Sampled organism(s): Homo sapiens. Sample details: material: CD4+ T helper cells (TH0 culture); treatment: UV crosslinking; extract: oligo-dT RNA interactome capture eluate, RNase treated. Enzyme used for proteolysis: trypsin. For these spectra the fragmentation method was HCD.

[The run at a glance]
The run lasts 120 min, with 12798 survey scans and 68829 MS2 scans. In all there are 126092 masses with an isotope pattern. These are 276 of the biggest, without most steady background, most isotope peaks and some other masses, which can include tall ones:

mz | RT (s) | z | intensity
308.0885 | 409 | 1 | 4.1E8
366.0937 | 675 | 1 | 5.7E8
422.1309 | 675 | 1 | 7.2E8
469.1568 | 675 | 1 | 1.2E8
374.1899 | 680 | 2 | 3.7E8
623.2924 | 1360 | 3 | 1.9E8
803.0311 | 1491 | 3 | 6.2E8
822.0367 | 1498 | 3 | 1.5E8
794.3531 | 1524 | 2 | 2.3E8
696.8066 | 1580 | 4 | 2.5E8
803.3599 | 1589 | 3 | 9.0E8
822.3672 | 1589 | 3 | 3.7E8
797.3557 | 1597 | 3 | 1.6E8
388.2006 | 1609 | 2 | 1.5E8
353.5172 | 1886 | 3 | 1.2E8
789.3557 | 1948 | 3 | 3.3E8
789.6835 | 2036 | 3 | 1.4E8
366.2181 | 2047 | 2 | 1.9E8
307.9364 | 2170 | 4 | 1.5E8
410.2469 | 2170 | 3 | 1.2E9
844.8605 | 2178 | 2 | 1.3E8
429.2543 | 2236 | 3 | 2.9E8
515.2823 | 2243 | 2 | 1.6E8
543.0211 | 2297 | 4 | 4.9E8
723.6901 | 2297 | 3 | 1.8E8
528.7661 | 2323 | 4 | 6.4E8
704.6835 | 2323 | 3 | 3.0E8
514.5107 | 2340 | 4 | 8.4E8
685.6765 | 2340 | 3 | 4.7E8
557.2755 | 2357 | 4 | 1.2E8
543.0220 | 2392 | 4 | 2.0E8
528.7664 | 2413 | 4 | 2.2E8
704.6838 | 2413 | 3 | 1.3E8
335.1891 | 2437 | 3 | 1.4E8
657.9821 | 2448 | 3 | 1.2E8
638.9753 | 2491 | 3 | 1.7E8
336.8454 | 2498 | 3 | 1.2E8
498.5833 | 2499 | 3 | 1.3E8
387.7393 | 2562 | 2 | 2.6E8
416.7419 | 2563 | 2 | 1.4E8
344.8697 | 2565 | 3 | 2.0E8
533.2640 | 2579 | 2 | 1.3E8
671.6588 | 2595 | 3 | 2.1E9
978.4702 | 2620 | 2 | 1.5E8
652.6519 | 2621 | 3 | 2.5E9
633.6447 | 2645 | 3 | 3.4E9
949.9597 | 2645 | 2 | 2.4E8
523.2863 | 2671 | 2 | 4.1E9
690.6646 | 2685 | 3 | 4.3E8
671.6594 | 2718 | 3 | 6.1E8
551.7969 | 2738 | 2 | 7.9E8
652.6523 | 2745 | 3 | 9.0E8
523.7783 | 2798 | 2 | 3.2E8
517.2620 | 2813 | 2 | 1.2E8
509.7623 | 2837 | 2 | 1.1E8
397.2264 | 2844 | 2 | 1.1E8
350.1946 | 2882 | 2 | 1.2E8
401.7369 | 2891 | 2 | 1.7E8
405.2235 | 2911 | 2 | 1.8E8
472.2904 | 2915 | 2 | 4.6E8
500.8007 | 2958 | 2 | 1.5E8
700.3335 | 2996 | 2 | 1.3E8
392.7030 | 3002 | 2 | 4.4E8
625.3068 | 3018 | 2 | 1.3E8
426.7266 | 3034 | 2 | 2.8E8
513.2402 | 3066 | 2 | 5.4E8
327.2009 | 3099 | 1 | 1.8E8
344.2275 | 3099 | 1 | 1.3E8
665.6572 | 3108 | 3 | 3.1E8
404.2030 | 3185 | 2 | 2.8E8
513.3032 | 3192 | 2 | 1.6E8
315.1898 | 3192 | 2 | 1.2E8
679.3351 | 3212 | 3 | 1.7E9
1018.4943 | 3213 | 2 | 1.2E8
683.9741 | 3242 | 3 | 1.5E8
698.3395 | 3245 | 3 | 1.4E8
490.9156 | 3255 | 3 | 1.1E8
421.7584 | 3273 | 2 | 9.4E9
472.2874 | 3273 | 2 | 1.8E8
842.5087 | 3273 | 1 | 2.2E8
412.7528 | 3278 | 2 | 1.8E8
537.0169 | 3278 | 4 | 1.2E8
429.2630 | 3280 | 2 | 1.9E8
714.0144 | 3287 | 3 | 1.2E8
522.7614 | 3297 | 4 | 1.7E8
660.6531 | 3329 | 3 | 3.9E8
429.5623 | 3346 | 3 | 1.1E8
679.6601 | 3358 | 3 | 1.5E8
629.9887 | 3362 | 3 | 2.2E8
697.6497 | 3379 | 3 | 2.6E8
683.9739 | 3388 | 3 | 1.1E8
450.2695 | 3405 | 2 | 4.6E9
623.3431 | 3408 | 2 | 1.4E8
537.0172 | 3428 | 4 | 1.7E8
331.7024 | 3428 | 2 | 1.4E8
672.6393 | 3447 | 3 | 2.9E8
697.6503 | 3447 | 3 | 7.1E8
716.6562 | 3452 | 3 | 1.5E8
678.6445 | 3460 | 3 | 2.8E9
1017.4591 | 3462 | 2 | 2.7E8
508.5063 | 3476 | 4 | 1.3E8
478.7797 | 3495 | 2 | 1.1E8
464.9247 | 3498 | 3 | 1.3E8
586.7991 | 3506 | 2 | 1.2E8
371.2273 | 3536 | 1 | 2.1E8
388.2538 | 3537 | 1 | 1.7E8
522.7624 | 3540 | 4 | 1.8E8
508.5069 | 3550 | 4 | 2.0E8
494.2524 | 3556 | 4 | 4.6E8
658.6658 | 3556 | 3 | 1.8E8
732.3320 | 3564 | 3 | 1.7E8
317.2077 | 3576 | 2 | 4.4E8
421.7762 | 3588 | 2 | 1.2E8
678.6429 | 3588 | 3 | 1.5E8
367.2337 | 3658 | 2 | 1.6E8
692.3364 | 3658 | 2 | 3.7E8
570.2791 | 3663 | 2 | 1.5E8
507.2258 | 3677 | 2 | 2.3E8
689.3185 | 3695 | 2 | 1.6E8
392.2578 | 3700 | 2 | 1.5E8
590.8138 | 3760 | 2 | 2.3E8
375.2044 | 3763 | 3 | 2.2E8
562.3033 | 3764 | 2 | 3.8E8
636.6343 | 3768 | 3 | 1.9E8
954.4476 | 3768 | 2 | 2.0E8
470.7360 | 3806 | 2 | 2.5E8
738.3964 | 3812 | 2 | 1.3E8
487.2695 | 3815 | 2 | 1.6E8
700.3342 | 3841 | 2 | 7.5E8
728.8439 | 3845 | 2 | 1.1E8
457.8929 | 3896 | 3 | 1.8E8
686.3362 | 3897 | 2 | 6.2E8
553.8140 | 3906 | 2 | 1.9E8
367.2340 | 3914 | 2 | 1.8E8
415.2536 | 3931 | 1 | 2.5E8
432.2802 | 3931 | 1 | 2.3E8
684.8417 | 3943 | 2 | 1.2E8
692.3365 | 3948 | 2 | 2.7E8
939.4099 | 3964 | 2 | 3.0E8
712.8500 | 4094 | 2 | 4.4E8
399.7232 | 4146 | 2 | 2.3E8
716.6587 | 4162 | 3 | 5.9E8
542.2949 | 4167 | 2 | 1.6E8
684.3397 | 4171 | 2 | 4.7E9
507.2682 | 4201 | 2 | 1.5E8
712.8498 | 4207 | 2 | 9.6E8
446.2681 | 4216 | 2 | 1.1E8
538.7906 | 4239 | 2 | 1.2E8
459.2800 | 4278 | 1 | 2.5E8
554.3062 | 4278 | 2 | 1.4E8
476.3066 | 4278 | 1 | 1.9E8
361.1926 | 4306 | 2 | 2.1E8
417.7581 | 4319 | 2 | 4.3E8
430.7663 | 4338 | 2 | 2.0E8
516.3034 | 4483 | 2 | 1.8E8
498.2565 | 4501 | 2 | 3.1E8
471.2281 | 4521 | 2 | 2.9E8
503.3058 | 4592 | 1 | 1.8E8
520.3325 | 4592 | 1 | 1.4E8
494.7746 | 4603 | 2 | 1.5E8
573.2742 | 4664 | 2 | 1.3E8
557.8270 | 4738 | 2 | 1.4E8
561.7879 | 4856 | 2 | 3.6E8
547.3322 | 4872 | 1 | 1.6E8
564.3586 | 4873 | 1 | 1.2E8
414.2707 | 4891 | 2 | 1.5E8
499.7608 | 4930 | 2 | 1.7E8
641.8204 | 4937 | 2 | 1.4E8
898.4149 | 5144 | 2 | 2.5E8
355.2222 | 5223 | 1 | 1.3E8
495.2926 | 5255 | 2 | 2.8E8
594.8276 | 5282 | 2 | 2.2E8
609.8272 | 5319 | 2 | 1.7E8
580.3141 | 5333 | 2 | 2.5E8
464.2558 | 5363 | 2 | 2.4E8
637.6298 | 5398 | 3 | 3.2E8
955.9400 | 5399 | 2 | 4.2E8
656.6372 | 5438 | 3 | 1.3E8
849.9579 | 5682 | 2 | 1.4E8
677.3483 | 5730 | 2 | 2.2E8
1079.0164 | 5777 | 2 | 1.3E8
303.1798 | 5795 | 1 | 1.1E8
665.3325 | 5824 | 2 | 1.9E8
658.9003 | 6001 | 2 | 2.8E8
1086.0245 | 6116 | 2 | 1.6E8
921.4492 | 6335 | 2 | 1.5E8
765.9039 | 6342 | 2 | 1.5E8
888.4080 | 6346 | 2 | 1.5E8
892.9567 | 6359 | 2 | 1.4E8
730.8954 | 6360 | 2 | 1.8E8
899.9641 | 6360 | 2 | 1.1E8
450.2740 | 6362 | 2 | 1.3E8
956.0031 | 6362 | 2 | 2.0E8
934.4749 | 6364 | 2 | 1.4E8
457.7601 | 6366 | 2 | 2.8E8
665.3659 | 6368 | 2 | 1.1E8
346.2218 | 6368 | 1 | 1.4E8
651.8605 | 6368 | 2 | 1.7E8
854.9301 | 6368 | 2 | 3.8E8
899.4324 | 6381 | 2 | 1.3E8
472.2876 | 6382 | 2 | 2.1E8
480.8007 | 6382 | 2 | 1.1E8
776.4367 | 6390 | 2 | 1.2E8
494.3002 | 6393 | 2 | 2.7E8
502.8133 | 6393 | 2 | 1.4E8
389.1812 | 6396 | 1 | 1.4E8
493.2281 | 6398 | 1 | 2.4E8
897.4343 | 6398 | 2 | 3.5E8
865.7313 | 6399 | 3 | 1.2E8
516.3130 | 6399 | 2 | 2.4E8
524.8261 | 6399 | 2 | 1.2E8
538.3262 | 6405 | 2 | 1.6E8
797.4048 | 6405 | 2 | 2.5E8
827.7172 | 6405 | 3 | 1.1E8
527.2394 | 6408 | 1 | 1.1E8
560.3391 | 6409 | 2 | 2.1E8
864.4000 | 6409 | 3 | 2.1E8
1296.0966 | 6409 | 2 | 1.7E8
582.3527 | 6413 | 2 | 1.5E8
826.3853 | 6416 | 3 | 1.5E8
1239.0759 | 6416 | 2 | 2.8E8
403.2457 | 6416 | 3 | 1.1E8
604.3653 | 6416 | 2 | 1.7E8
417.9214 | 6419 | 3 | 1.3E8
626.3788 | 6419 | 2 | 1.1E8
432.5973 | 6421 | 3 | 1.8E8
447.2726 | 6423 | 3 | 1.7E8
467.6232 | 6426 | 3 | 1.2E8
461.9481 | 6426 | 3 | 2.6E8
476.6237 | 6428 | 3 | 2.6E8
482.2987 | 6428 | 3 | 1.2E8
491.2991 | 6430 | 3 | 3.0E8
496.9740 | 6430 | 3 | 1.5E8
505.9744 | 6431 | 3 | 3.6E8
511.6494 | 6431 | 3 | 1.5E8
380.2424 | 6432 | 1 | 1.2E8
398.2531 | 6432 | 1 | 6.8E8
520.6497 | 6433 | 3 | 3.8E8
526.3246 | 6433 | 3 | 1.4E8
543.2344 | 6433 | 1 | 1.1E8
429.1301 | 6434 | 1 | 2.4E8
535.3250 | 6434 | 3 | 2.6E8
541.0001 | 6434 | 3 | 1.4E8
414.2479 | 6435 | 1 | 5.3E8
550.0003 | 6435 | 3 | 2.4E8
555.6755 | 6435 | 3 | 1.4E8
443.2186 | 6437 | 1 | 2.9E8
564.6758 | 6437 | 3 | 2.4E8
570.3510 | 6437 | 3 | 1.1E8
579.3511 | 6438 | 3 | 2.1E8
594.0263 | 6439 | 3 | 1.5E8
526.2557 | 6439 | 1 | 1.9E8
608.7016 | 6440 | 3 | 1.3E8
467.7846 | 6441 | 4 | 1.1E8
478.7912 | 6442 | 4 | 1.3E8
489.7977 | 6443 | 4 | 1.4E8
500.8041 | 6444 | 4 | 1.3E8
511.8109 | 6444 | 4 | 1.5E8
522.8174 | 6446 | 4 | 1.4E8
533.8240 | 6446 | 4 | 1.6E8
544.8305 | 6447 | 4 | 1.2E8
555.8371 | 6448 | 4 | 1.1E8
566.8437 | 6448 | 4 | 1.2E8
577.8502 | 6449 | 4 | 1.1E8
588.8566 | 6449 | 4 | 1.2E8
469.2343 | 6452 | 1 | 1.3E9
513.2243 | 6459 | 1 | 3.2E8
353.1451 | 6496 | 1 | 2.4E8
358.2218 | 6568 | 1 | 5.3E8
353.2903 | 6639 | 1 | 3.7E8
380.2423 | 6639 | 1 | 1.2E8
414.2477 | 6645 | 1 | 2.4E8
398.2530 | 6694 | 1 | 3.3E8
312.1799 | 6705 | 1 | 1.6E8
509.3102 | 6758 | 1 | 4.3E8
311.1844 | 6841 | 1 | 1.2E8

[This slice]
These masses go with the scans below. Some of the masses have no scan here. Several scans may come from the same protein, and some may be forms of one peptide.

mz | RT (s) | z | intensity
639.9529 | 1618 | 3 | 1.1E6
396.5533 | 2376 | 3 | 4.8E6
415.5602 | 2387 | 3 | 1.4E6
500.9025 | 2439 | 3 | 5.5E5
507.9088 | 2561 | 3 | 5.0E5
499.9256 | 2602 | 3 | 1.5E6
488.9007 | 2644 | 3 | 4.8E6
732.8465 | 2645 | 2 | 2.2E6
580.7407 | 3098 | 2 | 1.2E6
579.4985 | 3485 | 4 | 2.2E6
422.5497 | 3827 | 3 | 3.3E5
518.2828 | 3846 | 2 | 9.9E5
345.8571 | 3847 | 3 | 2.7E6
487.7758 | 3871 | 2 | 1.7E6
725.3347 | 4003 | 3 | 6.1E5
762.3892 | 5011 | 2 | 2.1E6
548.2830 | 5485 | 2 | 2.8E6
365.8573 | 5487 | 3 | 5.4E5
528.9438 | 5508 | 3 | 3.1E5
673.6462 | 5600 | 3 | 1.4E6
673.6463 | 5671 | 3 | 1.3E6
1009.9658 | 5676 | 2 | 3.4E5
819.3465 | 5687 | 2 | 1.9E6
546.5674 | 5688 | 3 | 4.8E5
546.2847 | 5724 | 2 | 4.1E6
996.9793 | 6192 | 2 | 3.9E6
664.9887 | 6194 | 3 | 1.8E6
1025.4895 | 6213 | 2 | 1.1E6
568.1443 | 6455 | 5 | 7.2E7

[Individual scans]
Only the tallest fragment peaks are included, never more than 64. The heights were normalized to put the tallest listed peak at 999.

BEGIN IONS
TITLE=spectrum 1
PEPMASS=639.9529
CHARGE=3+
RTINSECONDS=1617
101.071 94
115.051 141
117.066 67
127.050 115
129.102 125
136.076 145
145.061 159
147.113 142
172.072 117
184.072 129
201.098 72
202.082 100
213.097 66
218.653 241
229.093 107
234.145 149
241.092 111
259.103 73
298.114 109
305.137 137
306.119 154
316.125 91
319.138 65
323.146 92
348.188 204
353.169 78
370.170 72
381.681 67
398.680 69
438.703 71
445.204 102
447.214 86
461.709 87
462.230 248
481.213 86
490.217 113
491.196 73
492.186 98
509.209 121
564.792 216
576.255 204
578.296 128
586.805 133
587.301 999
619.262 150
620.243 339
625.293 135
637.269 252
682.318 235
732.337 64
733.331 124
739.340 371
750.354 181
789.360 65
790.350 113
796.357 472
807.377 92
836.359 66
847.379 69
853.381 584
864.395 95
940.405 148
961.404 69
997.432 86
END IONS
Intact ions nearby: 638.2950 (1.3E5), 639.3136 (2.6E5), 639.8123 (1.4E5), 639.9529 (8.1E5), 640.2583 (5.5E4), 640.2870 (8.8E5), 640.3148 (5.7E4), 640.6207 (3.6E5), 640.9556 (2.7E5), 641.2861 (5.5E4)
Proposed peptide: QH(cam)GEQLGGGGSGGGGYNNSK [tentative, 40%]; else (cam)-QHGEQLGGGGSGGGGYNNSK [speculative, 30%]
Too few site-determining ions to place the modification firmly.
Source protein: Pumilio homolog 1 (PUM1, Q14671), if the peptide is right
Matched peaks (first sequence):
853.381: y9
796.357: y8
739.340: y7
620.243: b5-NH3
637.269: b5
462.230: y4
682.318: y6
348.188: y3
750.354: b6
145.061: internal-GS
306.119: b2-NH3
619.262: b5-H2O
234.145: y2
940.405: y10
136.076: Y immonium
147.113: y1
115.051: internal-GG
305.137: b2-H2O
625.293: y5
184.072: internal-NS-H2O
129.102: y1-H2O
733.331: b6-NH3
509.209: b4
172.072: internal-GGG
127.050: internal-GS-H2O
490.217: y11-H2O++
790.350: b7-NH3
298.114: internal-NNS-H2O
229.093: internal-NN
445.204: y4-NH3
202.082: internal-NS
492.186: b4-NH3
864.395: b8
101.071: a1
323.146: b2
807.377: b7
316.125: internal-NNS
461.709: y10-H2O++
997.432: y11
481.213: b10-NH3++
259.103: internal-GGGS
491.196: b4-H2O
201.098: internal-NN-CO
370.170: y7++
961.404: b10-NH3
398.680: y8++
847.379: b8-NH3
117.066: internal-GS-CO
836.359: y9-NH3
319.138: b5++
789.360: b7-H2O
732.337: b6-H2O

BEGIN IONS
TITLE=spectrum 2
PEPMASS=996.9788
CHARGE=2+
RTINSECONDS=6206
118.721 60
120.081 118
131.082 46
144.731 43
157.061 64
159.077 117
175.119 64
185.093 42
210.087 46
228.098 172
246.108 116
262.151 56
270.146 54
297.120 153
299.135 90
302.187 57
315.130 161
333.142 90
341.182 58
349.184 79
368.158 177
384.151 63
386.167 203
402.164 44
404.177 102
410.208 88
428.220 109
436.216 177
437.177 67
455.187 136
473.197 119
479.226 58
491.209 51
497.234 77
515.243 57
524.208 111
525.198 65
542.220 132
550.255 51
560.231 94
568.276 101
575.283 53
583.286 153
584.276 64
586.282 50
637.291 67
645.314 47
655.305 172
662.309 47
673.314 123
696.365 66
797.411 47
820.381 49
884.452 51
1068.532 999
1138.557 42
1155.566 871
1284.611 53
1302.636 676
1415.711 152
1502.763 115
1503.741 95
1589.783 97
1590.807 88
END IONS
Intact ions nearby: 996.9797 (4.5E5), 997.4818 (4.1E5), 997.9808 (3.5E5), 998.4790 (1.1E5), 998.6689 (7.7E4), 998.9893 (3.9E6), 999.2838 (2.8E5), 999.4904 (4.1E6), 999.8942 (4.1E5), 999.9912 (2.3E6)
Proposed peptide: SASSASSLFSPSSTLFSSSR [firm, 99%]
Source protein: Pumilio homolog 1 (PUM1, Q14671)
Matched peaks:
1068.532: y10
1155.566: y11
1302.636: y12
386.167: b5-H2O
436.216: y4
228.098: b3-H2O
315.130: b4-H2O
583.286: y5
1415.711: y13
673.314: b8-H2O
473.197: b6-H2O
120.081: F immonium
159.077: b2
246.108: b3
1502.763: y14
404.177: b5
1589.783: y15
560.231: b7-H2O
333.142: b4
349.184: y3
696.365: y6
175.119: y1
262.151: y2
1284.611: y12-H2O
491.209: b6
884.452: y8
820.381: b9-H2O
797.411: y7
131.082: a2
185.093: internal-SP

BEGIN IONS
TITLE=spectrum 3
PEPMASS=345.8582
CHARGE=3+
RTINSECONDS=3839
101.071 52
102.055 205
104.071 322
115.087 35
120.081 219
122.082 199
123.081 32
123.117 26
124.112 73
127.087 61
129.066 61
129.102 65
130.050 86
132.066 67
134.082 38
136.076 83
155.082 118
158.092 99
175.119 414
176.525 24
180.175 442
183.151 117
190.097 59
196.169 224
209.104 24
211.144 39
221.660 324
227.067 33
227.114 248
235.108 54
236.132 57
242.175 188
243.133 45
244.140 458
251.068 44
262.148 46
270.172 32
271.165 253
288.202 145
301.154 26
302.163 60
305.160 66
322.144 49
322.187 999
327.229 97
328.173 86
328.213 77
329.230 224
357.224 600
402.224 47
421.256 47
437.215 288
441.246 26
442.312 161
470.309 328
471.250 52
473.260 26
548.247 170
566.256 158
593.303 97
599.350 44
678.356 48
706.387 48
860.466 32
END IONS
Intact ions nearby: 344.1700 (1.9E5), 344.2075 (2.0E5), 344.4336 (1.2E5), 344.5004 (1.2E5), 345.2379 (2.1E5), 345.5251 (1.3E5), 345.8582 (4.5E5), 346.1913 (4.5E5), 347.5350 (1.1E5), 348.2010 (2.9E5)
Proposed peptide: SRLLEDFR [firm, 99%]
Source protein: Pumilio homolog 1 (PUM1, Q14671) (or a close relative)
Matched peaks:
322.187: y2
357.224: b3
244.140: b2
175.119: y1
470.309: b4
437.215: y3
227.114: b2-NH3
329.230: a3
120.081: F immonium
102.055: E immonium
548.247: y4-H2O
442.312: a4
566.256: y4
158.092: y1-NH3
305.160: y2-NH3
243.133: internal-LE
599.350: b5

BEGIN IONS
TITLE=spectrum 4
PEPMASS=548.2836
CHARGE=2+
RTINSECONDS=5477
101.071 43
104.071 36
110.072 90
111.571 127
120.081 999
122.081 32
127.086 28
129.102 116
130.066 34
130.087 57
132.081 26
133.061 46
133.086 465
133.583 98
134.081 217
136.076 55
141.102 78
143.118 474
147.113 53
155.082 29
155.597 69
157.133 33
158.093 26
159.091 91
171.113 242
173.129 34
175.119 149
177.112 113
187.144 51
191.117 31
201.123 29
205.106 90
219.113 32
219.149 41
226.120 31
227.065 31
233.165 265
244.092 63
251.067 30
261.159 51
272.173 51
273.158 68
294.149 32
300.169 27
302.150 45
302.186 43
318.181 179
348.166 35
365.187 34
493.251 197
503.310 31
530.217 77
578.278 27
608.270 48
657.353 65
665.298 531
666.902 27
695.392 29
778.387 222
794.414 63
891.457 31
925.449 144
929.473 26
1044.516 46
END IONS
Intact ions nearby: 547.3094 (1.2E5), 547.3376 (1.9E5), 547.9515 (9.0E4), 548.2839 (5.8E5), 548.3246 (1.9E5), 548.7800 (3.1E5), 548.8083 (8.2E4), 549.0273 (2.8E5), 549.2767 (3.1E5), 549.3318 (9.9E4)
Proposed peptide: GIFLGDQW(kyn)R [good, 90%]
Source protein: Pumilio homolog 1 (PUM1, Q14671)
Matched peaks:
120.081: F immonium
665.298: y5
143.118: a2
233.165: internal-IF-CO
171.113: b2
778.387: y6
493.251: y3
318.181: b3
175.119: y1
925.449: y7
159.091: W immonium
244.092: internal-DQ
261.159: internal-IF
608.270: y4
101.071: Q immonium
348.166: y2-NH3
365.187: y2
300.169: b3-H2O
158.093: y1-NH3

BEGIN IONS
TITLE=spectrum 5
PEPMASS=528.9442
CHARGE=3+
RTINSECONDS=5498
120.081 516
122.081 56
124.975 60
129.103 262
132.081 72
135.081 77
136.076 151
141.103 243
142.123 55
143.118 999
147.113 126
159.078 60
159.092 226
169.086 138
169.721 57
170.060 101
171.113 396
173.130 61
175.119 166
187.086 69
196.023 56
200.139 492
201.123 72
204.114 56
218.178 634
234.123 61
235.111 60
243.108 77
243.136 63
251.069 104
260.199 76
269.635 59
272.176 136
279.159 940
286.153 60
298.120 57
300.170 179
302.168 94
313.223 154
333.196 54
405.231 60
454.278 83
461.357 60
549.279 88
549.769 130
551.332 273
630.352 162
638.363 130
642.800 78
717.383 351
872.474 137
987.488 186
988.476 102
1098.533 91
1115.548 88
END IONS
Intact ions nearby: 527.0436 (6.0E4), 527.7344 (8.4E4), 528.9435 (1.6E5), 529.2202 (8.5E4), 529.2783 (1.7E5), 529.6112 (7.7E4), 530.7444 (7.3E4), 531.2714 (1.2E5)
Proposed peptide: AVLWQDSFSPH(cam)LK [good, 90%]
Source protein: Pumilio homolog 1 (PUM1, Q14671)
Matched peaks:
143.118: a2
120.081: F immonium
171.113: b2
551.332: y4
129.103: y1-H2O
159.092: W immonium
987.488: y8
872.474: y7
638.363: y5
549.769: y9-NH3++
147.113: y1
1098.533: y9-NH3
549.279: y9-H2O++
1115.548: y9
454.278: y3
642.800: y10-NH3++
260.199: y2

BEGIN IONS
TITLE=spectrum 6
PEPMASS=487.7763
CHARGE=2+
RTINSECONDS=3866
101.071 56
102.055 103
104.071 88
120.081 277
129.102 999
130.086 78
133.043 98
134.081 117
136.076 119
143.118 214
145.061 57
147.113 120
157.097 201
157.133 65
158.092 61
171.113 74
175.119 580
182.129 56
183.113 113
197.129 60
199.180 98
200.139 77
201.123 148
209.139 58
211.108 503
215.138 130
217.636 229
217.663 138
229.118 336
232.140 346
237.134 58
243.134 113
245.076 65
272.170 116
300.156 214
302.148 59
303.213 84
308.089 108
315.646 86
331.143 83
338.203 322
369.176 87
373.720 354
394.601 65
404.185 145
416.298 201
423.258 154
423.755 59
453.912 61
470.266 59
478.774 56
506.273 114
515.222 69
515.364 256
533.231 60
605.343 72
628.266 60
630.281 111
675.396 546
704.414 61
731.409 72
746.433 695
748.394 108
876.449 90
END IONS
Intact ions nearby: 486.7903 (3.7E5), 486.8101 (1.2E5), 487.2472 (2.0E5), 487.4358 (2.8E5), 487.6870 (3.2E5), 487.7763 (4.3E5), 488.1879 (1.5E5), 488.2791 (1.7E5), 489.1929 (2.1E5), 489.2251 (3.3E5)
Proposed peptide: (ac)-SVAC(cam)VLKR [firm, 99%]
Source protein: Pumilio homolog 1 (PUM1, Q14671)
Matched peaks:
746.433: y6
175.119: y1
675.396: y5
211.108: b2-H2O
373.720: y6++
229.118: b2
338.203: y5++
515.364: y4
300.156: b3
143.118: internal-VA-CO
416.298: y3
423.258: y7++
201.123: a2
102.055: a1
133.043: C(cam) immonium
303.213: y2
331.143: internal-VAC(cam)
171.113: internal-VA
158.092: y1-NH3
478.774: precursor-H2O++

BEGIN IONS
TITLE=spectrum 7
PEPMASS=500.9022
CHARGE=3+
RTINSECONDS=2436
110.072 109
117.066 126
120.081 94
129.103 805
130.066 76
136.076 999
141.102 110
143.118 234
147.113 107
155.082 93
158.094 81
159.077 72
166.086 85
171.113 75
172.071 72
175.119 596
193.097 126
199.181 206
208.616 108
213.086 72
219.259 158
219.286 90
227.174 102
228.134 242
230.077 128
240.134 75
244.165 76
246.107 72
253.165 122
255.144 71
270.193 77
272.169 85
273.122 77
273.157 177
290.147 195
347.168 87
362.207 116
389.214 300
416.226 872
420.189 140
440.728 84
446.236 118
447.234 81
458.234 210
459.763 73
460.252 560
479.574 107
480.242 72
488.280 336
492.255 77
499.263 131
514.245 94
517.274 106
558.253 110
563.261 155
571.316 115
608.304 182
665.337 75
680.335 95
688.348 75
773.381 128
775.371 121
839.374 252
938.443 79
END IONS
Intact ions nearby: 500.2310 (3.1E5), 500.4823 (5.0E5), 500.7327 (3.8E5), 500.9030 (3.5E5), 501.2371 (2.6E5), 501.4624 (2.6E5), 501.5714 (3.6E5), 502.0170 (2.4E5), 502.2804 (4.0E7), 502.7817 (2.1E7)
Proposed peptide: LRYGM(ox)SDVM(ox)PSGR [good, 90%]
Source protein: Pumilio homolog 1 (PUM1, Q14671)
Matched peaks:
136.076: Y immonium
416.226: y4
175.119: y1
839.374: b7
563.261: y5
420.189: b7++
499.263: y5-CH4SO
253.165: b2-NH3
775.371: b7-CH4SO
208.616: y4++
479.574: precursor-CH4SO+++
158.094: y1-NH3
938.443: b8
270.193: b2

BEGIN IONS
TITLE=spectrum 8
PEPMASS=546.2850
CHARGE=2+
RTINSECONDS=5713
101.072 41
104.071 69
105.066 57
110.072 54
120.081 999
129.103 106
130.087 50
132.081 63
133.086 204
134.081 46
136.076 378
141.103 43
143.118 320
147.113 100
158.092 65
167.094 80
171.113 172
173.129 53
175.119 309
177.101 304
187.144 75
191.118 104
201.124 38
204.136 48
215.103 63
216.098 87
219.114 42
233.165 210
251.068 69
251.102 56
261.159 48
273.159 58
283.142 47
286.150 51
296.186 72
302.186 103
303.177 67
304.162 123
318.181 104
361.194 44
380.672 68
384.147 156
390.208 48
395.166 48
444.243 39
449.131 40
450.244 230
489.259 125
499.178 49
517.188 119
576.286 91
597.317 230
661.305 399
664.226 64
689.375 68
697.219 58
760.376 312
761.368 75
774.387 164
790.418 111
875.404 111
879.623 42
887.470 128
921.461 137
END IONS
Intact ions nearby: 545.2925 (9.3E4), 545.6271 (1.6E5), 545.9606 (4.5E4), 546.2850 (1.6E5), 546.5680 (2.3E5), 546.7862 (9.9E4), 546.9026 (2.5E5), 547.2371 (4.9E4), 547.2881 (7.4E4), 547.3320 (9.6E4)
Relative to scan 4, this peptide measures about 4.00 Da lighter. Recurring here: that scan's b2, b3 and y1. Moved by the same mass: that scan's y2 to 361.194, y3 to 489.259, y5 to 661.305, y6 to 774.387, y7 to 921.461.
Proposed peptide: GIFLGDQWR [firm, 99%]
Source protein: Pumilio homolog 1 (PUM1, Q14671)
Matched peaks:
120.081: F immonium
661.305: y5
143.118: a2
175.119: y1
171.113: b2
774.387: y6
921.461: y7
489.259: y3
318.181: b3
158.092: y1-NH3
361.194: y2
101.072: Q immonium

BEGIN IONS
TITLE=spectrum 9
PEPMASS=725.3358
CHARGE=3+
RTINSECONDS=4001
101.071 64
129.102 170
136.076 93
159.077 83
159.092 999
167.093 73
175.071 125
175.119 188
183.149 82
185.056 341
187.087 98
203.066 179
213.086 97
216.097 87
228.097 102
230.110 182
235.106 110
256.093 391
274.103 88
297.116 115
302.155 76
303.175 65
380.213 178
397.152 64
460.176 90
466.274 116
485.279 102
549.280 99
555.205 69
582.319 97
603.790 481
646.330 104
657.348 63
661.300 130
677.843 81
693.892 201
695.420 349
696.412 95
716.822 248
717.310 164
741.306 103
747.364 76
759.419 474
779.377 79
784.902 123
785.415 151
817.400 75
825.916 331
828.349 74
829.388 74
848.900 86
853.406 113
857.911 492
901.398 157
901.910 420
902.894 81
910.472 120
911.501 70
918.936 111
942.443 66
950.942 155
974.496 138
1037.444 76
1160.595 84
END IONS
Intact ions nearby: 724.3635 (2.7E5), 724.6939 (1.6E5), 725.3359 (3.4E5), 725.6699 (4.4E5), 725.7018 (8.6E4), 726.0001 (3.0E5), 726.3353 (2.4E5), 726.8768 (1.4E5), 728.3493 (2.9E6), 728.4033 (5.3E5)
Proposed peptide: DSAWGTSDH(cam)SVSQPIM(ox)VQR [good, 85%]
Source protein: Pumilio homolog 1 (PUM1, Q14671)
Matched peaks:
159.092: W immonium
857.911: y15++
759.419: y6
256.093: b3-H2O
695.420: y6-CH4SO
185.056: b2-H2O
175.119: y1
203.066: b2
380.213: y6++
950.942: y16++
974.496: y8
175.071: a2
485.279: y4-CH4SO
549.280: y4
460.176: b4
274.103: b3
216.097: internal-SQ
848.900: y15-H2O++
1160.595: y10
159.077: internal-SA
677.843: y11++
829.388: y14++
942.443: y16-NH3++
303.175: y2
101.071: Q immonium

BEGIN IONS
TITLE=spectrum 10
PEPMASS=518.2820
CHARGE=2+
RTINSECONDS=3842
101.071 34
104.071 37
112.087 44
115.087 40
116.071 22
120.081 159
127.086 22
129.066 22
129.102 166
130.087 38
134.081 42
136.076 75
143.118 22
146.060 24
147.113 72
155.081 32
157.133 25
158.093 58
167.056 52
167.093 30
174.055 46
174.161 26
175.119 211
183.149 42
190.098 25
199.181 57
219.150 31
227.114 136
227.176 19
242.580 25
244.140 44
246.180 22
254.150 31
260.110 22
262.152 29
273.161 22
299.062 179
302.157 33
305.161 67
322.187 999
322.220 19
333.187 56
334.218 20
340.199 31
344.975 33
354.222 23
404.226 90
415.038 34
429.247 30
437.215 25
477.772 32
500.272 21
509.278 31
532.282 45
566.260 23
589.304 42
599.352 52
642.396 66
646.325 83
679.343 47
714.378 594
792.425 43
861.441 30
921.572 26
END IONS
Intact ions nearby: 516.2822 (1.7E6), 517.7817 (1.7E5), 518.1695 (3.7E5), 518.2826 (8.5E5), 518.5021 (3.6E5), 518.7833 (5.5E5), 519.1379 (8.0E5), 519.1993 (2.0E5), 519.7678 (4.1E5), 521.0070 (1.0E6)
The same neutral mass as scan 3, at another charge and at about the same time. The peaks in common include scan 3's b2, b5, y1, y2, y3 and y4.
Proposed peptide: SRLLEDFR [firm, 99%]
Source protein: Pumilio homolog 1 (PUM1, Q14671) (or a close relative)
Matched peaks:
322.187: y2
714.378: b6
175.119: y1
120.081: F immonium
227.114: b2-NH3
305.161: y2-NH3
158.093: y1-NH3
199.181: internal-LL-CO
599.352: b5
679.343: y5
112.087: R-NH3 immonium
244.140: b2
792.425: y6
340.199: b3-NH3
509.278: precursor-H2O++
861.441: b7
437.215: y3
566.260: y4
227.176: internal-LL

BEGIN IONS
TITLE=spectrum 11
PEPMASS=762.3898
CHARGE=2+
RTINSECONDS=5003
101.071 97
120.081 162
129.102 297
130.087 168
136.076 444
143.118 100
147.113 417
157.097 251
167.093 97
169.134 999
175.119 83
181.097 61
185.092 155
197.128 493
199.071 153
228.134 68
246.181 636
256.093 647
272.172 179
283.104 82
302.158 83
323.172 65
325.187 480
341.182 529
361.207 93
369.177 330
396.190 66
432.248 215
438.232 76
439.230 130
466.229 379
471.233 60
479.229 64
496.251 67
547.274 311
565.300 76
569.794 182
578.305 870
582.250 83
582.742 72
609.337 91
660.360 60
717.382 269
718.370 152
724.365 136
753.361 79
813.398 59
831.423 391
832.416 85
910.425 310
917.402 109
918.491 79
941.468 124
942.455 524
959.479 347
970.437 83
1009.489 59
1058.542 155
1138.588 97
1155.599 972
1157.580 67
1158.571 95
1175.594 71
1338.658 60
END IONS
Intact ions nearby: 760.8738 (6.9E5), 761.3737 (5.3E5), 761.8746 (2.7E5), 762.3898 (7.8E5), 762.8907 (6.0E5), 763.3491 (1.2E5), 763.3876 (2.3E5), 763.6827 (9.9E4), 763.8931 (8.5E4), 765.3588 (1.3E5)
Proposed peptide: TN(-nh3)GLPVQNGIDADVK [fair, 75%]
Source protein: Pumilio homolog 1 (PUM1, Q14671), if the peptide is right
Matched peaks:
169.134: internal-PV-CO
1155.599: y11
578.305: y11++
256.093: b3
246.181: y2
341.182: a4
942.455: y9-NH3
197.128: internal-PV
325.187: internal-PVQ
147.113: y1
831.423: y8
466.229: b5
959.479: y9
369.177: b4
547.274: y5
129.102: y1-H2O
717.382: y7
432.248: y4
569.794: y11-NH3++
130.087: y1-NH3
1058.542: y10
199.071: b2
439.230: internal-PVQN
941.468: y9-H2O
101.071: Q immonium
361.207: y3
609.337: internal-PVQNGI
438.232: a5
565.300: b6
228.134: internal-VQ
496.251: internal-PVQNG
471.233: y9-H2O++
660.360: y6

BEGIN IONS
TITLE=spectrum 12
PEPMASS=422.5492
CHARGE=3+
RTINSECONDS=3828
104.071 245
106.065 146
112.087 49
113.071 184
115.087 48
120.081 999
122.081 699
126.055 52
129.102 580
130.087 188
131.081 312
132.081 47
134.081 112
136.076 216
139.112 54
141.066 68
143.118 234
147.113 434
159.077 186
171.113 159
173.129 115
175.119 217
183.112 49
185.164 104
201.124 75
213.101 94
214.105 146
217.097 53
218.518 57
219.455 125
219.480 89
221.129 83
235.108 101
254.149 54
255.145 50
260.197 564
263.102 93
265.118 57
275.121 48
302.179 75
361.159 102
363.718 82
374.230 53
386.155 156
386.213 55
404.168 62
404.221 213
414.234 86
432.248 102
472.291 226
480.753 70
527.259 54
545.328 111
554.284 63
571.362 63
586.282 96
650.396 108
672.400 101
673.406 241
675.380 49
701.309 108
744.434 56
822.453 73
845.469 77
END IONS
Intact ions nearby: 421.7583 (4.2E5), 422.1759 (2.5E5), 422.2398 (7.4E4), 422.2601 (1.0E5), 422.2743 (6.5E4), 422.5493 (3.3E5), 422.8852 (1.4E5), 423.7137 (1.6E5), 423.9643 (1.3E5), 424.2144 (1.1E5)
Proposed peptide: GTFDGDKLGDLK [firm, 99%]
Source protein: Pumilio homolog 1 (PUM1, Q14671)
Matched peaks:
120.081: F immonium
129.102: y1-H2O
260.197: y2
147.113: y1
131.081: a2
130.087: y1-NH3
159.077: b2
545.328: y5
361.159: b7++
432.248: y4
414.234: y4-H2O
845.469: y8
480.753: y9++
141.066: b2-H2O
554.284: y10++
386.213: y7-NH3++

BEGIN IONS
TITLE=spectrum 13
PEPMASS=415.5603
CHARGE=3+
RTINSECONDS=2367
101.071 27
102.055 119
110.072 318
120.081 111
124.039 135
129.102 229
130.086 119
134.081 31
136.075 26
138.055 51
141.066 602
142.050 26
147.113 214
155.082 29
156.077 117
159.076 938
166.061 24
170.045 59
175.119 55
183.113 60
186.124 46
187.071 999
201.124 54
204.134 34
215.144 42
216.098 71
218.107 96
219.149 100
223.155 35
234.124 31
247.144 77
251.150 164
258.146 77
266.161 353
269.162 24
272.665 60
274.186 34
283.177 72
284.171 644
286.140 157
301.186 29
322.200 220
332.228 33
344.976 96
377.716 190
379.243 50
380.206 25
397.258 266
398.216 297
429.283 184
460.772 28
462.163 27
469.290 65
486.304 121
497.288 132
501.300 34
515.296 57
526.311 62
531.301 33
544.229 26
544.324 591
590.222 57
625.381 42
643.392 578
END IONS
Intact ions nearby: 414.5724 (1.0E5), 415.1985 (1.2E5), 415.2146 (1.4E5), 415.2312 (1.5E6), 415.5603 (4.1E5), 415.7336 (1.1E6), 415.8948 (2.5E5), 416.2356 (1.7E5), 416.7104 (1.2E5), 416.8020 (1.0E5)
Proposed peptide: (cam)-AM(ox)GEQLLPGKK [speculative, 35%]
Source protein: Pumilio homolog 1 (PUM1, Q14671), if the peptide is right
Matched peaks:
129.102: y1-H2O
147.113: y1
429.283: y4
130.086: y1-NH3
102.055: E immonium
590.222: b5
215.144: y4++
332.228: y3
101.071: a1
462.163: b4

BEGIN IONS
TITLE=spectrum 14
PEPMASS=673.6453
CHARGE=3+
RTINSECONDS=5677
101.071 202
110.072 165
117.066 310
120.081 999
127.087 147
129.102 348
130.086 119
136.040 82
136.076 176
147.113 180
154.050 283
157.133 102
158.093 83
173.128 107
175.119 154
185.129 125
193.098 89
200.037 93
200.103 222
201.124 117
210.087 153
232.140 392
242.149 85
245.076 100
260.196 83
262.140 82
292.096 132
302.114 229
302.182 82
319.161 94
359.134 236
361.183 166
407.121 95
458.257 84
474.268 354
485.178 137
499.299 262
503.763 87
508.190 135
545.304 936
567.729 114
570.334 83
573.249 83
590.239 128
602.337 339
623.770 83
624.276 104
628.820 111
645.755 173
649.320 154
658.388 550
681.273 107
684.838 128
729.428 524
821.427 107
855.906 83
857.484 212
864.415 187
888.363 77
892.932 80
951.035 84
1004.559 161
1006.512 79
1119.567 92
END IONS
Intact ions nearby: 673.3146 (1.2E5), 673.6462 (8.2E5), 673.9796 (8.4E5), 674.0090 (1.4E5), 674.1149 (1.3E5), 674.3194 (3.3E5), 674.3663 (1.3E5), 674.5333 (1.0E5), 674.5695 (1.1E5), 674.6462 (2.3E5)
Proposed peptide: (cam)-SM(ox)DELNHDFQALALEGR [good, 85%]
Source protein: Pumilio homolog 1 (PUM1, Q14671)
Matched peaks:
120.081: F immonium
545.304: y5
658.388: y6
729.428: y7
232.140: y2
474.268: y4
117.066: a1
200.103: internal-QA
857.484: y8
101.071: Q immonium
864.415: y15++
645.755: b10++
361.183: y3
110.072: H immonium
1004.559: y9
175.119: y1
508.190: b8++
292.096: b2
185.129: internal-AL
628.820: y11++
681.273: b11++
157.133: internal-AL-CO
245.076: internal-DE
407.121: b3
1119.567: y10
855.906: y15-NH3++
158.093: y1-NH3

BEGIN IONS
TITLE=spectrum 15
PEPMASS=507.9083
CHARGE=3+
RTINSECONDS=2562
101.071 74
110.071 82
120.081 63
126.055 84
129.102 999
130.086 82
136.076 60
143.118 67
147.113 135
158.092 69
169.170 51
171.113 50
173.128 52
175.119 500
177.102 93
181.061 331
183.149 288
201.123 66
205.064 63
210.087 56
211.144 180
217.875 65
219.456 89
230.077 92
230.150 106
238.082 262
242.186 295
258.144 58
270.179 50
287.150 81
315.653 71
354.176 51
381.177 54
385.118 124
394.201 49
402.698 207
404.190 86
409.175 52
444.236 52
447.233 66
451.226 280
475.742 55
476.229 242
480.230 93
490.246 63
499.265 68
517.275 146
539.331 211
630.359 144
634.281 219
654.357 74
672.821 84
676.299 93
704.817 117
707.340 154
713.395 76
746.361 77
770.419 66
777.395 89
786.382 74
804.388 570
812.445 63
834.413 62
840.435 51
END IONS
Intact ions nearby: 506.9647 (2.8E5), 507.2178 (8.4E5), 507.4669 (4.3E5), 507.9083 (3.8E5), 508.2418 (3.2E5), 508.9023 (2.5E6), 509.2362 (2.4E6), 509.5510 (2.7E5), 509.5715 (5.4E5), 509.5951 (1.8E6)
Proposed peptide: LGDLKE(cam)EGDVM(ox)DK [speculative, 10%]; else LGD(cam)LKEEGDVM(ox)DK [speculative, 10%]; else LGDLKEE(cam)GDVM(ox)DK [speculative, 5%]; else LGDLKEEGD(cam)VM(ox)DK [speculative, 5%]
Too few site-determining ions to place the modification firmly.
Source protein: Pumilio homolog 1 (PUM1, Q14671), if the peptide is right
Matched peaks (first sequence):
129.102: y1-H2O
147.113: y1
704.817: y12++
672.821: y12-CH4SO++
130.086: y1-NH3
143.118: a2
258.144: a3
409.175: y3
171.113: b2

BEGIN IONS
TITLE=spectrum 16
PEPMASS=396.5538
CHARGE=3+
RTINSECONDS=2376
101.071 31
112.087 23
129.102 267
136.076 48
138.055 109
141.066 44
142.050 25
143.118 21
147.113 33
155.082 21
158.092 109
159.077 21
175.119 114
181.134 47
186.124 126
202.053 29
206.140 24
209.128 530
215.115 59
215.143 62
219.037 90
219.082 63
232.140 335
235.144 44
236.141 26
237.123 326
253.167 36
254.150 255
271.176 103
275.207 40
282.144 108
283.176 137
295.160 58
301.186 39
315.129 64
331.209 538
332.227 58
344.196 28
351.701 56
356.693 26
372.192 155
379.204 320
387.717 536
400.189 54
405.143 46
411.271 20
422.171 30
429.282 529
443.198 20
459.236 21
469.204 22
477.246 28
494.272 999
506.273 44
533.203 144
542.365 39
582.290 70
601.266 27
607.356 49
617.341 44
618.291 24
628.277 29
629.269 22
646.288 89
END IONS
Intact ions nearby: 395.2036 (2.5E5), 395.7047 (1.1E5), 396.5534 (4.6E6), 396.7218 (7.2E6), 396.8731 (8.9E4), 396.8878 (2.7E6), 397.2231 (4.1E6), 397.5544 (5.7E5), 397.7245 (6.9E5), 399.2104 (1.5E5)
Proposed peptide: AM(ox)GEQLLPGKK [firm, 99%]
Source protein: Pumilio homolog 1 (PUM1, Q14671)
Matched peaks:
429.282: y4
129.102: y1-H2O
533.203: b5
646.288: b6
582.290: b6-CH4SO
219.082: b2
215.143: y4++
332.227: y3
405.143: b4
275.207: y2
542.365: y5
147.113: y1
101.071: Q immonium
628.277: b6-H2O
618.291: a6
469.204: b5-CH4SO
629.269: b6-NH3
155.082: b2-CH4SO
411.271: y4-H2O

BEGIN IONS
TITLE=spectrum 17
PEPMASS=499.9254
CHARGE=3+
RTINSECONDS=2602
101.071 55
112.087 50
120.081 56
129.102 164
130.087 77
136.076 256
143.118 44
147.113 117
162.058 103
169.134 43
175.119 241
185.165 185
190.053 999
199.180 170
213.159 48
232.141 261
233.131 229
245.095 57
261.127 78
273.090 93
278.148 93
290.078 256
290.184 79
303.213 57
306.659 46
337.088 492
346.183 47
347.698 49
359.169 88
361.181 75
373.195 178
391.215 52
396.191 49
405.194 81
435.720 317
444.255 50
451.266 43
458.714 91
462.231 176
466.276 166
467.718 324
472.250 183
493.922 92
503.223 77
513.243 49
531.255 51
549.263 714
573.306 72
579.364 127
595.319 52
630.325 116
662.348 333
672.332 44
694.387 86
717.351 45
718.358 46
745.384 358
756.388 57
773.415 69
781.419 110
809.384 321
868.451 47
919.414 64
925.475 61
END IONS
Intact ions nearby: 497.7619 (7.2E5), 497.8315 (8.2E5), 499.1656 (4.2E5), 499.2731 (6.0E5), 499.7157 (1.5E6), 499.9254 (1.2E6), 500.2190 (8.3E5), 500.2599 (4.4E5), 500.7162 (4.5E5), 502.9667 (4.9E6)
Proposed peptide: RDSLTGSSDLYKR [firm, 99%]
Source protein: Pumilio homolog 1 (PUM1, Q14671)
Matched peaks:
136.076: Y immonium
175.119: y1
472.250: b4
466.276: y3
579.364: y4
630.325: b6
781.419: y6
278.148: b5-H2O++
493.922: precursor-H2O+++
359.169: b3
694.387: y5
290.184: y4++
573.306: b5
919.414: b9
925.475: y8
303.213: y2
391.215: y6++
444.255: a4
112.087: R-NH3 immonium
347.698: y5++
868.451: y7
306.659: b6-H2O++
717.351: b7

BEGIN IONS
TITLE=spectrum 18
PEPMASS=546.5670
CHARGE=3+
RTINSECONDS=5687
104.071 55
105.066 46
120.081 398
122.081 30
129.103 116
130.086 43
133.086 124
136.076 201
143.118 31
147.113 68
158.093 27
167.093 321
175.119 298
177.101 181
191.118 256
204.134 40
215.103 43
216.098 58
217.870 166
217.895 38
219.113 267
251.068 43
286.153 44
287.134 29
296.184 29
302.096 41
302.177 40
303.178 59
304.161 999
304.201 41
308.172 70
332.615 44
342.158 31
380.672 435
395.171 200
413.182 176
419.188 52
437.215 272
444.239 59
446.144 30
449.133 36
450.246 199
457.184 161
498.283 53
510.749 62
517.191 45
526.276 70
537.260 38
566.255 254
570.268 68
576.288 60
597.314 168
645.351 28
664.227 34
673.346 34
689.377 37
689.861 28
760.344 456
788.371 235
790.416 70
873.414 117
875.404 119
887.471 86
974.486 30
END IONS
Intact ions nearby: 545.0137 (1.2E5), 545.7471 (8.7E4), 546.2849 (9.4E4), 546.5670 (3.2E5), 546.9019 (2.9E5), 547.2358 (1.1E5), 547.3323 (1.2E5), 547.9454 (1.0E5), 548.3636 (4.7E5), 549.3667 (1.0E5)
Proposed peptide: SQDDAM(ox)VDYFFQR [firm, 99%]
Source protein: Pumilio homolog 1 (PUM1, Q14671)
Matched peaks:
120.081: F immonium
175.119: y1
136.076: Y immonium
450.246: y3
597.314: y4
875.404: y6
303.178: y2
216.098: b2
517.191: b5
286.153: y2-NH3
302.096: internal-DDA
449.133: internal-DDAM(ox)
664.227: b6
158.093: y1-NH3

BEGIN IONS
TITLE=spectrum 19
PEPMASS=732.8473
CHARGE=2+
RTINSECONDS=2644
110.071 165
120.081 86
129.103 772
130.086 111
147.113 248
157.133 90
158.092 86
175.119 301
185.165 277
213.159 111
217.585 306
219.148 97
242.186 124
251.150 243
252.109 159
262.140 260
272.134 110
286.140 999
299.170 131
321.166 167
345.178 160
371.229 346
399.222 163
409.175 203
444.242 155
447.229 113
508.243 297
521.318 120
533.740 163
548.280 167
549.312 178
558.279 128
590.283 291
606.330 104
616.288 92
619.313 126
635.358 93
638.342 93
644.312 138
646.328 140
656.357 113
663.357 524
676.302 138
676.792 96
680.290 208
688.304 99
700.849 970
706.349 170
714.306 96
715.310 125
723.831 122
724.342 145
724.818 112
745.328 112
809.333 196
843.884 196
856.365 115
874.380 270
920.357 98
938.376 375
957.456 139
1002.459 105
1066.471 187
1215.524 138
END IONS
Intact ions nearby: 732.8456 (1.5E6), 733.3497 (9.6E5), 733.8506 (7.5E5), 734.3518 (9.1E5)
Proposed peptide: LGDLKEEGDVM(ox)DK [firm, 99%]
Source protein: Pumilio homolog 1 (PUM1, Q14671)
Matched peaks:
286.140: b3
700.849: precursor-CH4SO++
129.103: y1-H2O
938.376: y8
371.229: a4
508.243: y4
590.283: y10++
874.380: y8-CH4SO
262.140: y2
147.113: y1
680.290: y6
409.175: y3
809.333: y7
1066.471: y9
399.222: b4
533.740: y9++
345.178: y3-CH4SO
444.242: y4-CH4SO
724.342: precursor-NH3++
957.456: b9
676.302: y12++
558.279: y10-CH4SO++
656.357: b6
130.086: y1-NH3
920.357: y8-H2O

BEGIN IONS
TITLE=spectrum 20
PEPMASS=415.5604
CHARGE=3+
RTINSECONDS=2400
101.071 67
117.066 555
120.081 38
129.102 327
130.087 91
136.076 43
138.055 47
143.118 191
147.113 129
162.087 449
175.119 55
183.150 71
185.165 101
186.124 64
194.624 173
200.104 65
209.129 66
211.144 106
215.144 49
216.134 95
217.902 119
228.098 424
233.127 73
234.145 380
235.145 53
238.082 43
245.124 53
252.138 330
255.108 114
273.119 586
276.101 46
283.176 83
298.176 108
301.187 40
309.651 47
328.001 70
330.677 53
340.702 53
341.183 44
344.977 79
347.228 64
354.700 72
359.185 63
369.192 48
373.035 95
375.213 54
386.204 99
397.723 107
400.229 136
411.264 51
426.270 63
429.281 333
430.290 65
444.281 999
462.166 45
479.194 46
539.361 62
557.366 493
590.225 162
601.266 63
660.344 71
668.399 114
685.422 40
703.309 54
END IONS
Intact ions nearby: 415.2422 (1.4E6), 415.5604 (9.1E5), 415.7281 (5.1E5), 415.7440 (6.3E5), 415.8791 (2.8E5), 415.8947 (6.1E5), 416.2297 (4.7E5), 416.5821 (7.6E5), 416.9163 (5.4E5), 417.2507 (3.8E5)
Proposed peptide: (cam)-AM(ox)GEQLLPGKK [speculative, 35%]
Source protein: Pumilio homolog 1 (PUM1, Q14671), if the peptide is right
Matched peaks:
429.281: y4
129.102: y1-H2O
590.225: b5
147.113: y1
130.087: y1-NH3
101.071: a1
703.309: b6
215.144: y4++
276.101: b2
462.166: b4

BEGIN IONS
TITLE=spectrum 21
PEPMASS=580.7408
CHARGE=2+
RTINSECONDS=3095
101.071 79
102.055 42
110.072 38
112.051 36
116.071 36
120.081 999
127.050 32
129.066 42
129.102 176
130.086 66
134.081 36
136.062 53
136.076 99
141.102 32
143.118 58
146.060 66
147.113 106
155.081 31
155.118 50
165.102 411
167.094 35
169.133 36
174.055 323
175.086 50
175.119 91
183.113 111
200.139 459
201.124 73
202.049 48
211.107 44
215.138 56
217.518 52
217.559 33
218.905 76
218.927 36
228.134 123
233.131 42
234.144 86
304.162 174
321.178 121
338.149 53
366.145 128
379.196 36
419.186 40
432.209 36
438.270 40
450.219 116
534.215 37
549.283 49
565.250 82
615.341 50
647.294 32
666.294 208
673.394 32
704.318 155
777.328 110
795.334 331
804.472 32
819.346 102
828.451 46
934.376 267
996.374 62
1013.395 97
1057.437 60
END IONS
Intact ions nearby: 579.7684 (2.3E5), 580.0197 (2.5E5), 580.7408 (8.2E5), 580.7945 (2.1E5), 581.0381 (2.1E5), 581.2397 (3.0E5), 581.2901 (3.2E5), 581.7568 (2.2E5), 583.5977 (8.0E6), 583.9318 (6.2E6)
Proposed peptide: FW(diox)ETDESSK [good, 90%]
Source protein: Pumilio homolog 1 (PUM1, Q14671)
Matched peaks:
120.081: F immonium
795.334: y7
666.294: y6
129.102: y1-H2O
366.145: b2
321.178: y3
450.219: y4
777.328: y7-H2O
147.113: y1
1013.395: y8
234.144: y2
565.250: y5
130.086: y1-NH3
996.374: b8-H2O
338.149: a2
102.055: E immonium
432.209: y4-H2O

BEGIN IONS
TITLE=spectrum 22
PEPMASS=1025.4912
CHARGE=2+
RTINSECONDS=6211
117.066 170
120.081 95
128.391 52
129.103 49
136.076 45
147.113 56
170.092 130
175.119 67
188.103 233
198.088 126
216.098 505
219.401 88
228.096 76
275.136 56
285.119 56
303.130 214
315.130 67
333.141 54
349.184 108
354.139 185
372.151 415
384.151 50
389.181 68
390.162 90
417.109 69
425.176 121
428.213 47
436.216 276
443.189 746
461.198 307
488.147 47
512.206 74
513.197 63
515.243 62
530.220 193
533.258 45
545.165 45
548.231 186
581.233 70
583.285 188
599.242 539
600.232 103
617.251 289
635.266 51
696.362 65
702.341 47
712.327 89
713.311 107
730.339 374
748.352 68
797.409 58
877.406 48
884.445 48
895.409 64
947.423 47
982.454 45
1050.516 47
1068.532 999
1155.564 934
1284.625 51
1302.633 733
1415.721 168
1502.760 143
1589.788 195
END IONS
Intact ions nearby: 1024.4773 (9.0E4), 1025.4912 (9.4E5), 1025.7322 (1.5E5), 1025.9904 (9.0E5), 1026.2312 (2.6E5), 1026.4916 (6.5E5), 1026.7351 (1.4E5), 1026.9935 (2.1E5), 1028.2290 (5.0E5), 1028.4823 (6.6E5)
Against scan 2, the neutral mass is about 57.02 Da heavier. Shared peaks include that scan's y7, y8, y10, y11, y12, y13, y14 and y15. Shifted by that mass: that scan's b2 to 216.098, b3 to 303.130, b4 to 390.162, b5 to 461.198, b6 to 548.231.
Proposed peptide: (cam)-SASSASSLFSPSSTLFSSSR [fair, 70%]
Source protein: Pumilio homolog 1 (PUM1, Q14671), if the peptide is right
Matched peaks:
1068.532: y10
1155.564: y11
443.189: b5-H2O
1302.633: y12
216.098: b2
372.151: b4-H2O
730.339: b8-H2O
461.198: b5
617.251: b7-H2O
436.216: y4
188.103: a2
303.130: b3
1589.788: y15
530.220: b6-H2O
583.285: y5
548.231: b6
117.066: a1
1415.721: y13
1502.760: y14
198.088: b2-H2O
349.184: y3
120.081: F immonium
390.162: b4
748.352: b8
175.119: y1
696.362: y6
895.409: b9
797.409: y7
285.119: b3-H2O
275.136: a3
333.141: internal-SSAS
635.266: b7
1284.625: y12-H2O
877.406: b9-H2O
884.445: y8
1050.516: y10-H2O
982.454: b10

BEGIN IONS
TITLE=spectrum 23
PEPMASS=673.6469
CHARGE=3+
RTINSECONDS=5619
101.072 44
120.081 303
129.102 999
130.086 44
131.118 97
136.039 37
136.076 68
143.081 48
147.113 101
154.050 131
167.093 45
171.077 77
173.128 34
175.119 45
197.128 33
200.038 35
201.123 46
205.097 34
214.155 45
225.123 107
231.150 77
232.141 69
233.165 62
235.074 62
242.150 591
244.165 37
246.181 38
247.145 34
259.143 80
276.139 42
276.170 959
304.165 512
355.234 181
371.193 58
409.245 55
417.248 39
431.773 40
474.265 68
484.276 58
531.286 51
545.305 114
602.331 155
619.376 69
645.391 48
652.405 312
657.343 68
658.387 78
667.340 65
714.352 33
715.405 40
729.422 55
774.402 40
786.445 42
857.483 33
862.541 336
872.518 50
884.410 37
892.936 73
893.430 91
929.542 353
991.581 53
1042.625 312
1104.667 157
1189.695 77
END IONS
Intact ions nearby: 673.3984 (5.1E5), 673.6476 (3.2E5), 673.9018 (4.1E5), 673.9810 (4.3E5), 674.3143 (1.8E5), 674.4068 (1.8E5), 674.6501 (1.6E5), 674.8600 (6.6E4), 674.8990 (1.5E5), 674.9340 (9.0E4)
Proposed peptide: SM(ox)DELNH(cam)DFQALALEGR [speculative, 30%]; else SM(ox)DELNHD(cam)FQALALEGR [speculative, 10%]
Too few site-determining ions to place the modification firmly.
Source protein: Pumilio homolog 1 (PUM1, Q14671), if the peptide is right
Matched peaks (first sequence):
120.081: F immonium
545.305: y5
893.430: y15++ iso1
658.387: y6
171.077: b2-CH4SO
892.936: y15++
232.141: y2
474.265: y4
657.343: y11++
235.074: b2
729.422: y7
175.119: y1
101.072: Q immonium
884.410: y15-NH3++
714.352: y12++
857.483: y8

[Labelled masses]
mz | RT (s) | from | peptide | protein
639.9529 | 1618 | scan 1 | QH(cam)GEQLGGGGSGGGGYNNSK (only a guess) | PUM1, if the peptide is right
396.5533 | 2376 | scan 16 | AM(ox)GEQLLPGKK | PUM1
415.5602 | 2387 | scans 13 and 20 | (cam)-AM(ox)GEQLLPGKK (only a guess) | PUM1, if the peptide is right
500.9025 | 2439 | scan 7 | LRYGM(ox)SDVM(ox)PSGR | PUM1
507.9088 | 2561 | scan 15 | LGDLKE(cam)EGDVM(ox)DK (only a guess) | PUM1, if the peptide is right
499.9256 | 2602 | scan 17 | RDSLTGSSDLYKR | PUM1
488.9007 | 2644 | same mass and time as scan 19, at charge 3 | LGDLKEEGDVM(ox)DK | PUM1
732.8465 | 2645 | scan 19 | LGDLKEEGDVM(ox)DK | PUM1
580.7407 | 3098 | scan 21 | FW(diox)ETDESSK | PUM1
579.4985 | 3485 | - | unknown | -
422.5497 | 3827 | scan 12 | GTFDGDKLGDLK | PUM1
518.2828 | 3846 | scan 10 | SRLLEDFR | PUM1 (or a close relative)
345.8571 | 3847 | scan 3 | SRLLEDFR | PUM1 (or a close relative)
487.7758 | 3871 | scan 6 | (ac)-SVAC(cam)VLKR | PUM1
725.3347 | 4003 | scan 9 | DSAWGTSDH(cam)SVSQPIM(ox)VQR | PUM1
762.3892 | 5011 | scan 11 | TN(-nh3)GLPVQNGIDADVK (uncertain) | PUM1, if the peptide is right
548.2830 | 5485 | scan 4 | GIFLGDQW(kyn)R | PUM1
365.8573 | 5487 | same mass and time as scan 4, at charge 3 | GIFLGDQW(kyn)R | PUM1
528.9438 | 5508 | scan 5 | AVLWQDSFSPH(cam)LK | PUM1
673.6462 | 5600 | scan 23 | SM(ox)DELNH(cam)DFQALALEGR (only a guess) | PUM1, if the peptide is right
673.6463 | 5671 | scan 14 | (cam)-SM(ox)DELNHDFQALALEGR | PUM1
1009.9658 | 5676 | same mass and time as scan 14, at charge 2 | (cam)-SM(ox)DELNHDFQALALEGR | PUM1
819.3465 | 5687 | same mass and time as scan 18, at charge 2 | SQDDAM(ox)VDYFFQR | PUM1
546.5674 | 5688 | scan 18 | SQDDAM(ox)VDYFFQR | PUM1
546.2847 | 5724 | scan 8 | GIFLGDQWR | PUM1
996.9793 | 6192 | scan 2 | SASSASSLFSPSSTLFSSSR | PUM1
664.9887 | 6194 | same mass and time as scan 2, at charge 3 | SASSASSLFSPSSTLFSSSR | PUM1
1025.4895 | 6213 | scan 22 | (cam)-SASSASSLFSPSSTLFSSSR (uncertain) | PUM1, if the peptide is right
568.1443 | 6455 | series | likely an ethoxylated polymer, in a series with steps of C2H4O | -

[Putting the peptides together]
- Scans 2, 3, 4, 5, 6, 7, 8, 9, 10, 12, 14, 16, 17, 18, 19 and 21: 14 peptides of Pumilio homolog 1 (PUM1, Q14671). These scans cover residues 2-9, 11-23, 75-87, 124-160, 165-192, 259-278, 707-719 and 797-837 of its 1186 residues. 1 of the peptides could also come from a close relative. Scans 1, 11, 13, 15, 20, 22 and 23 may belong here too.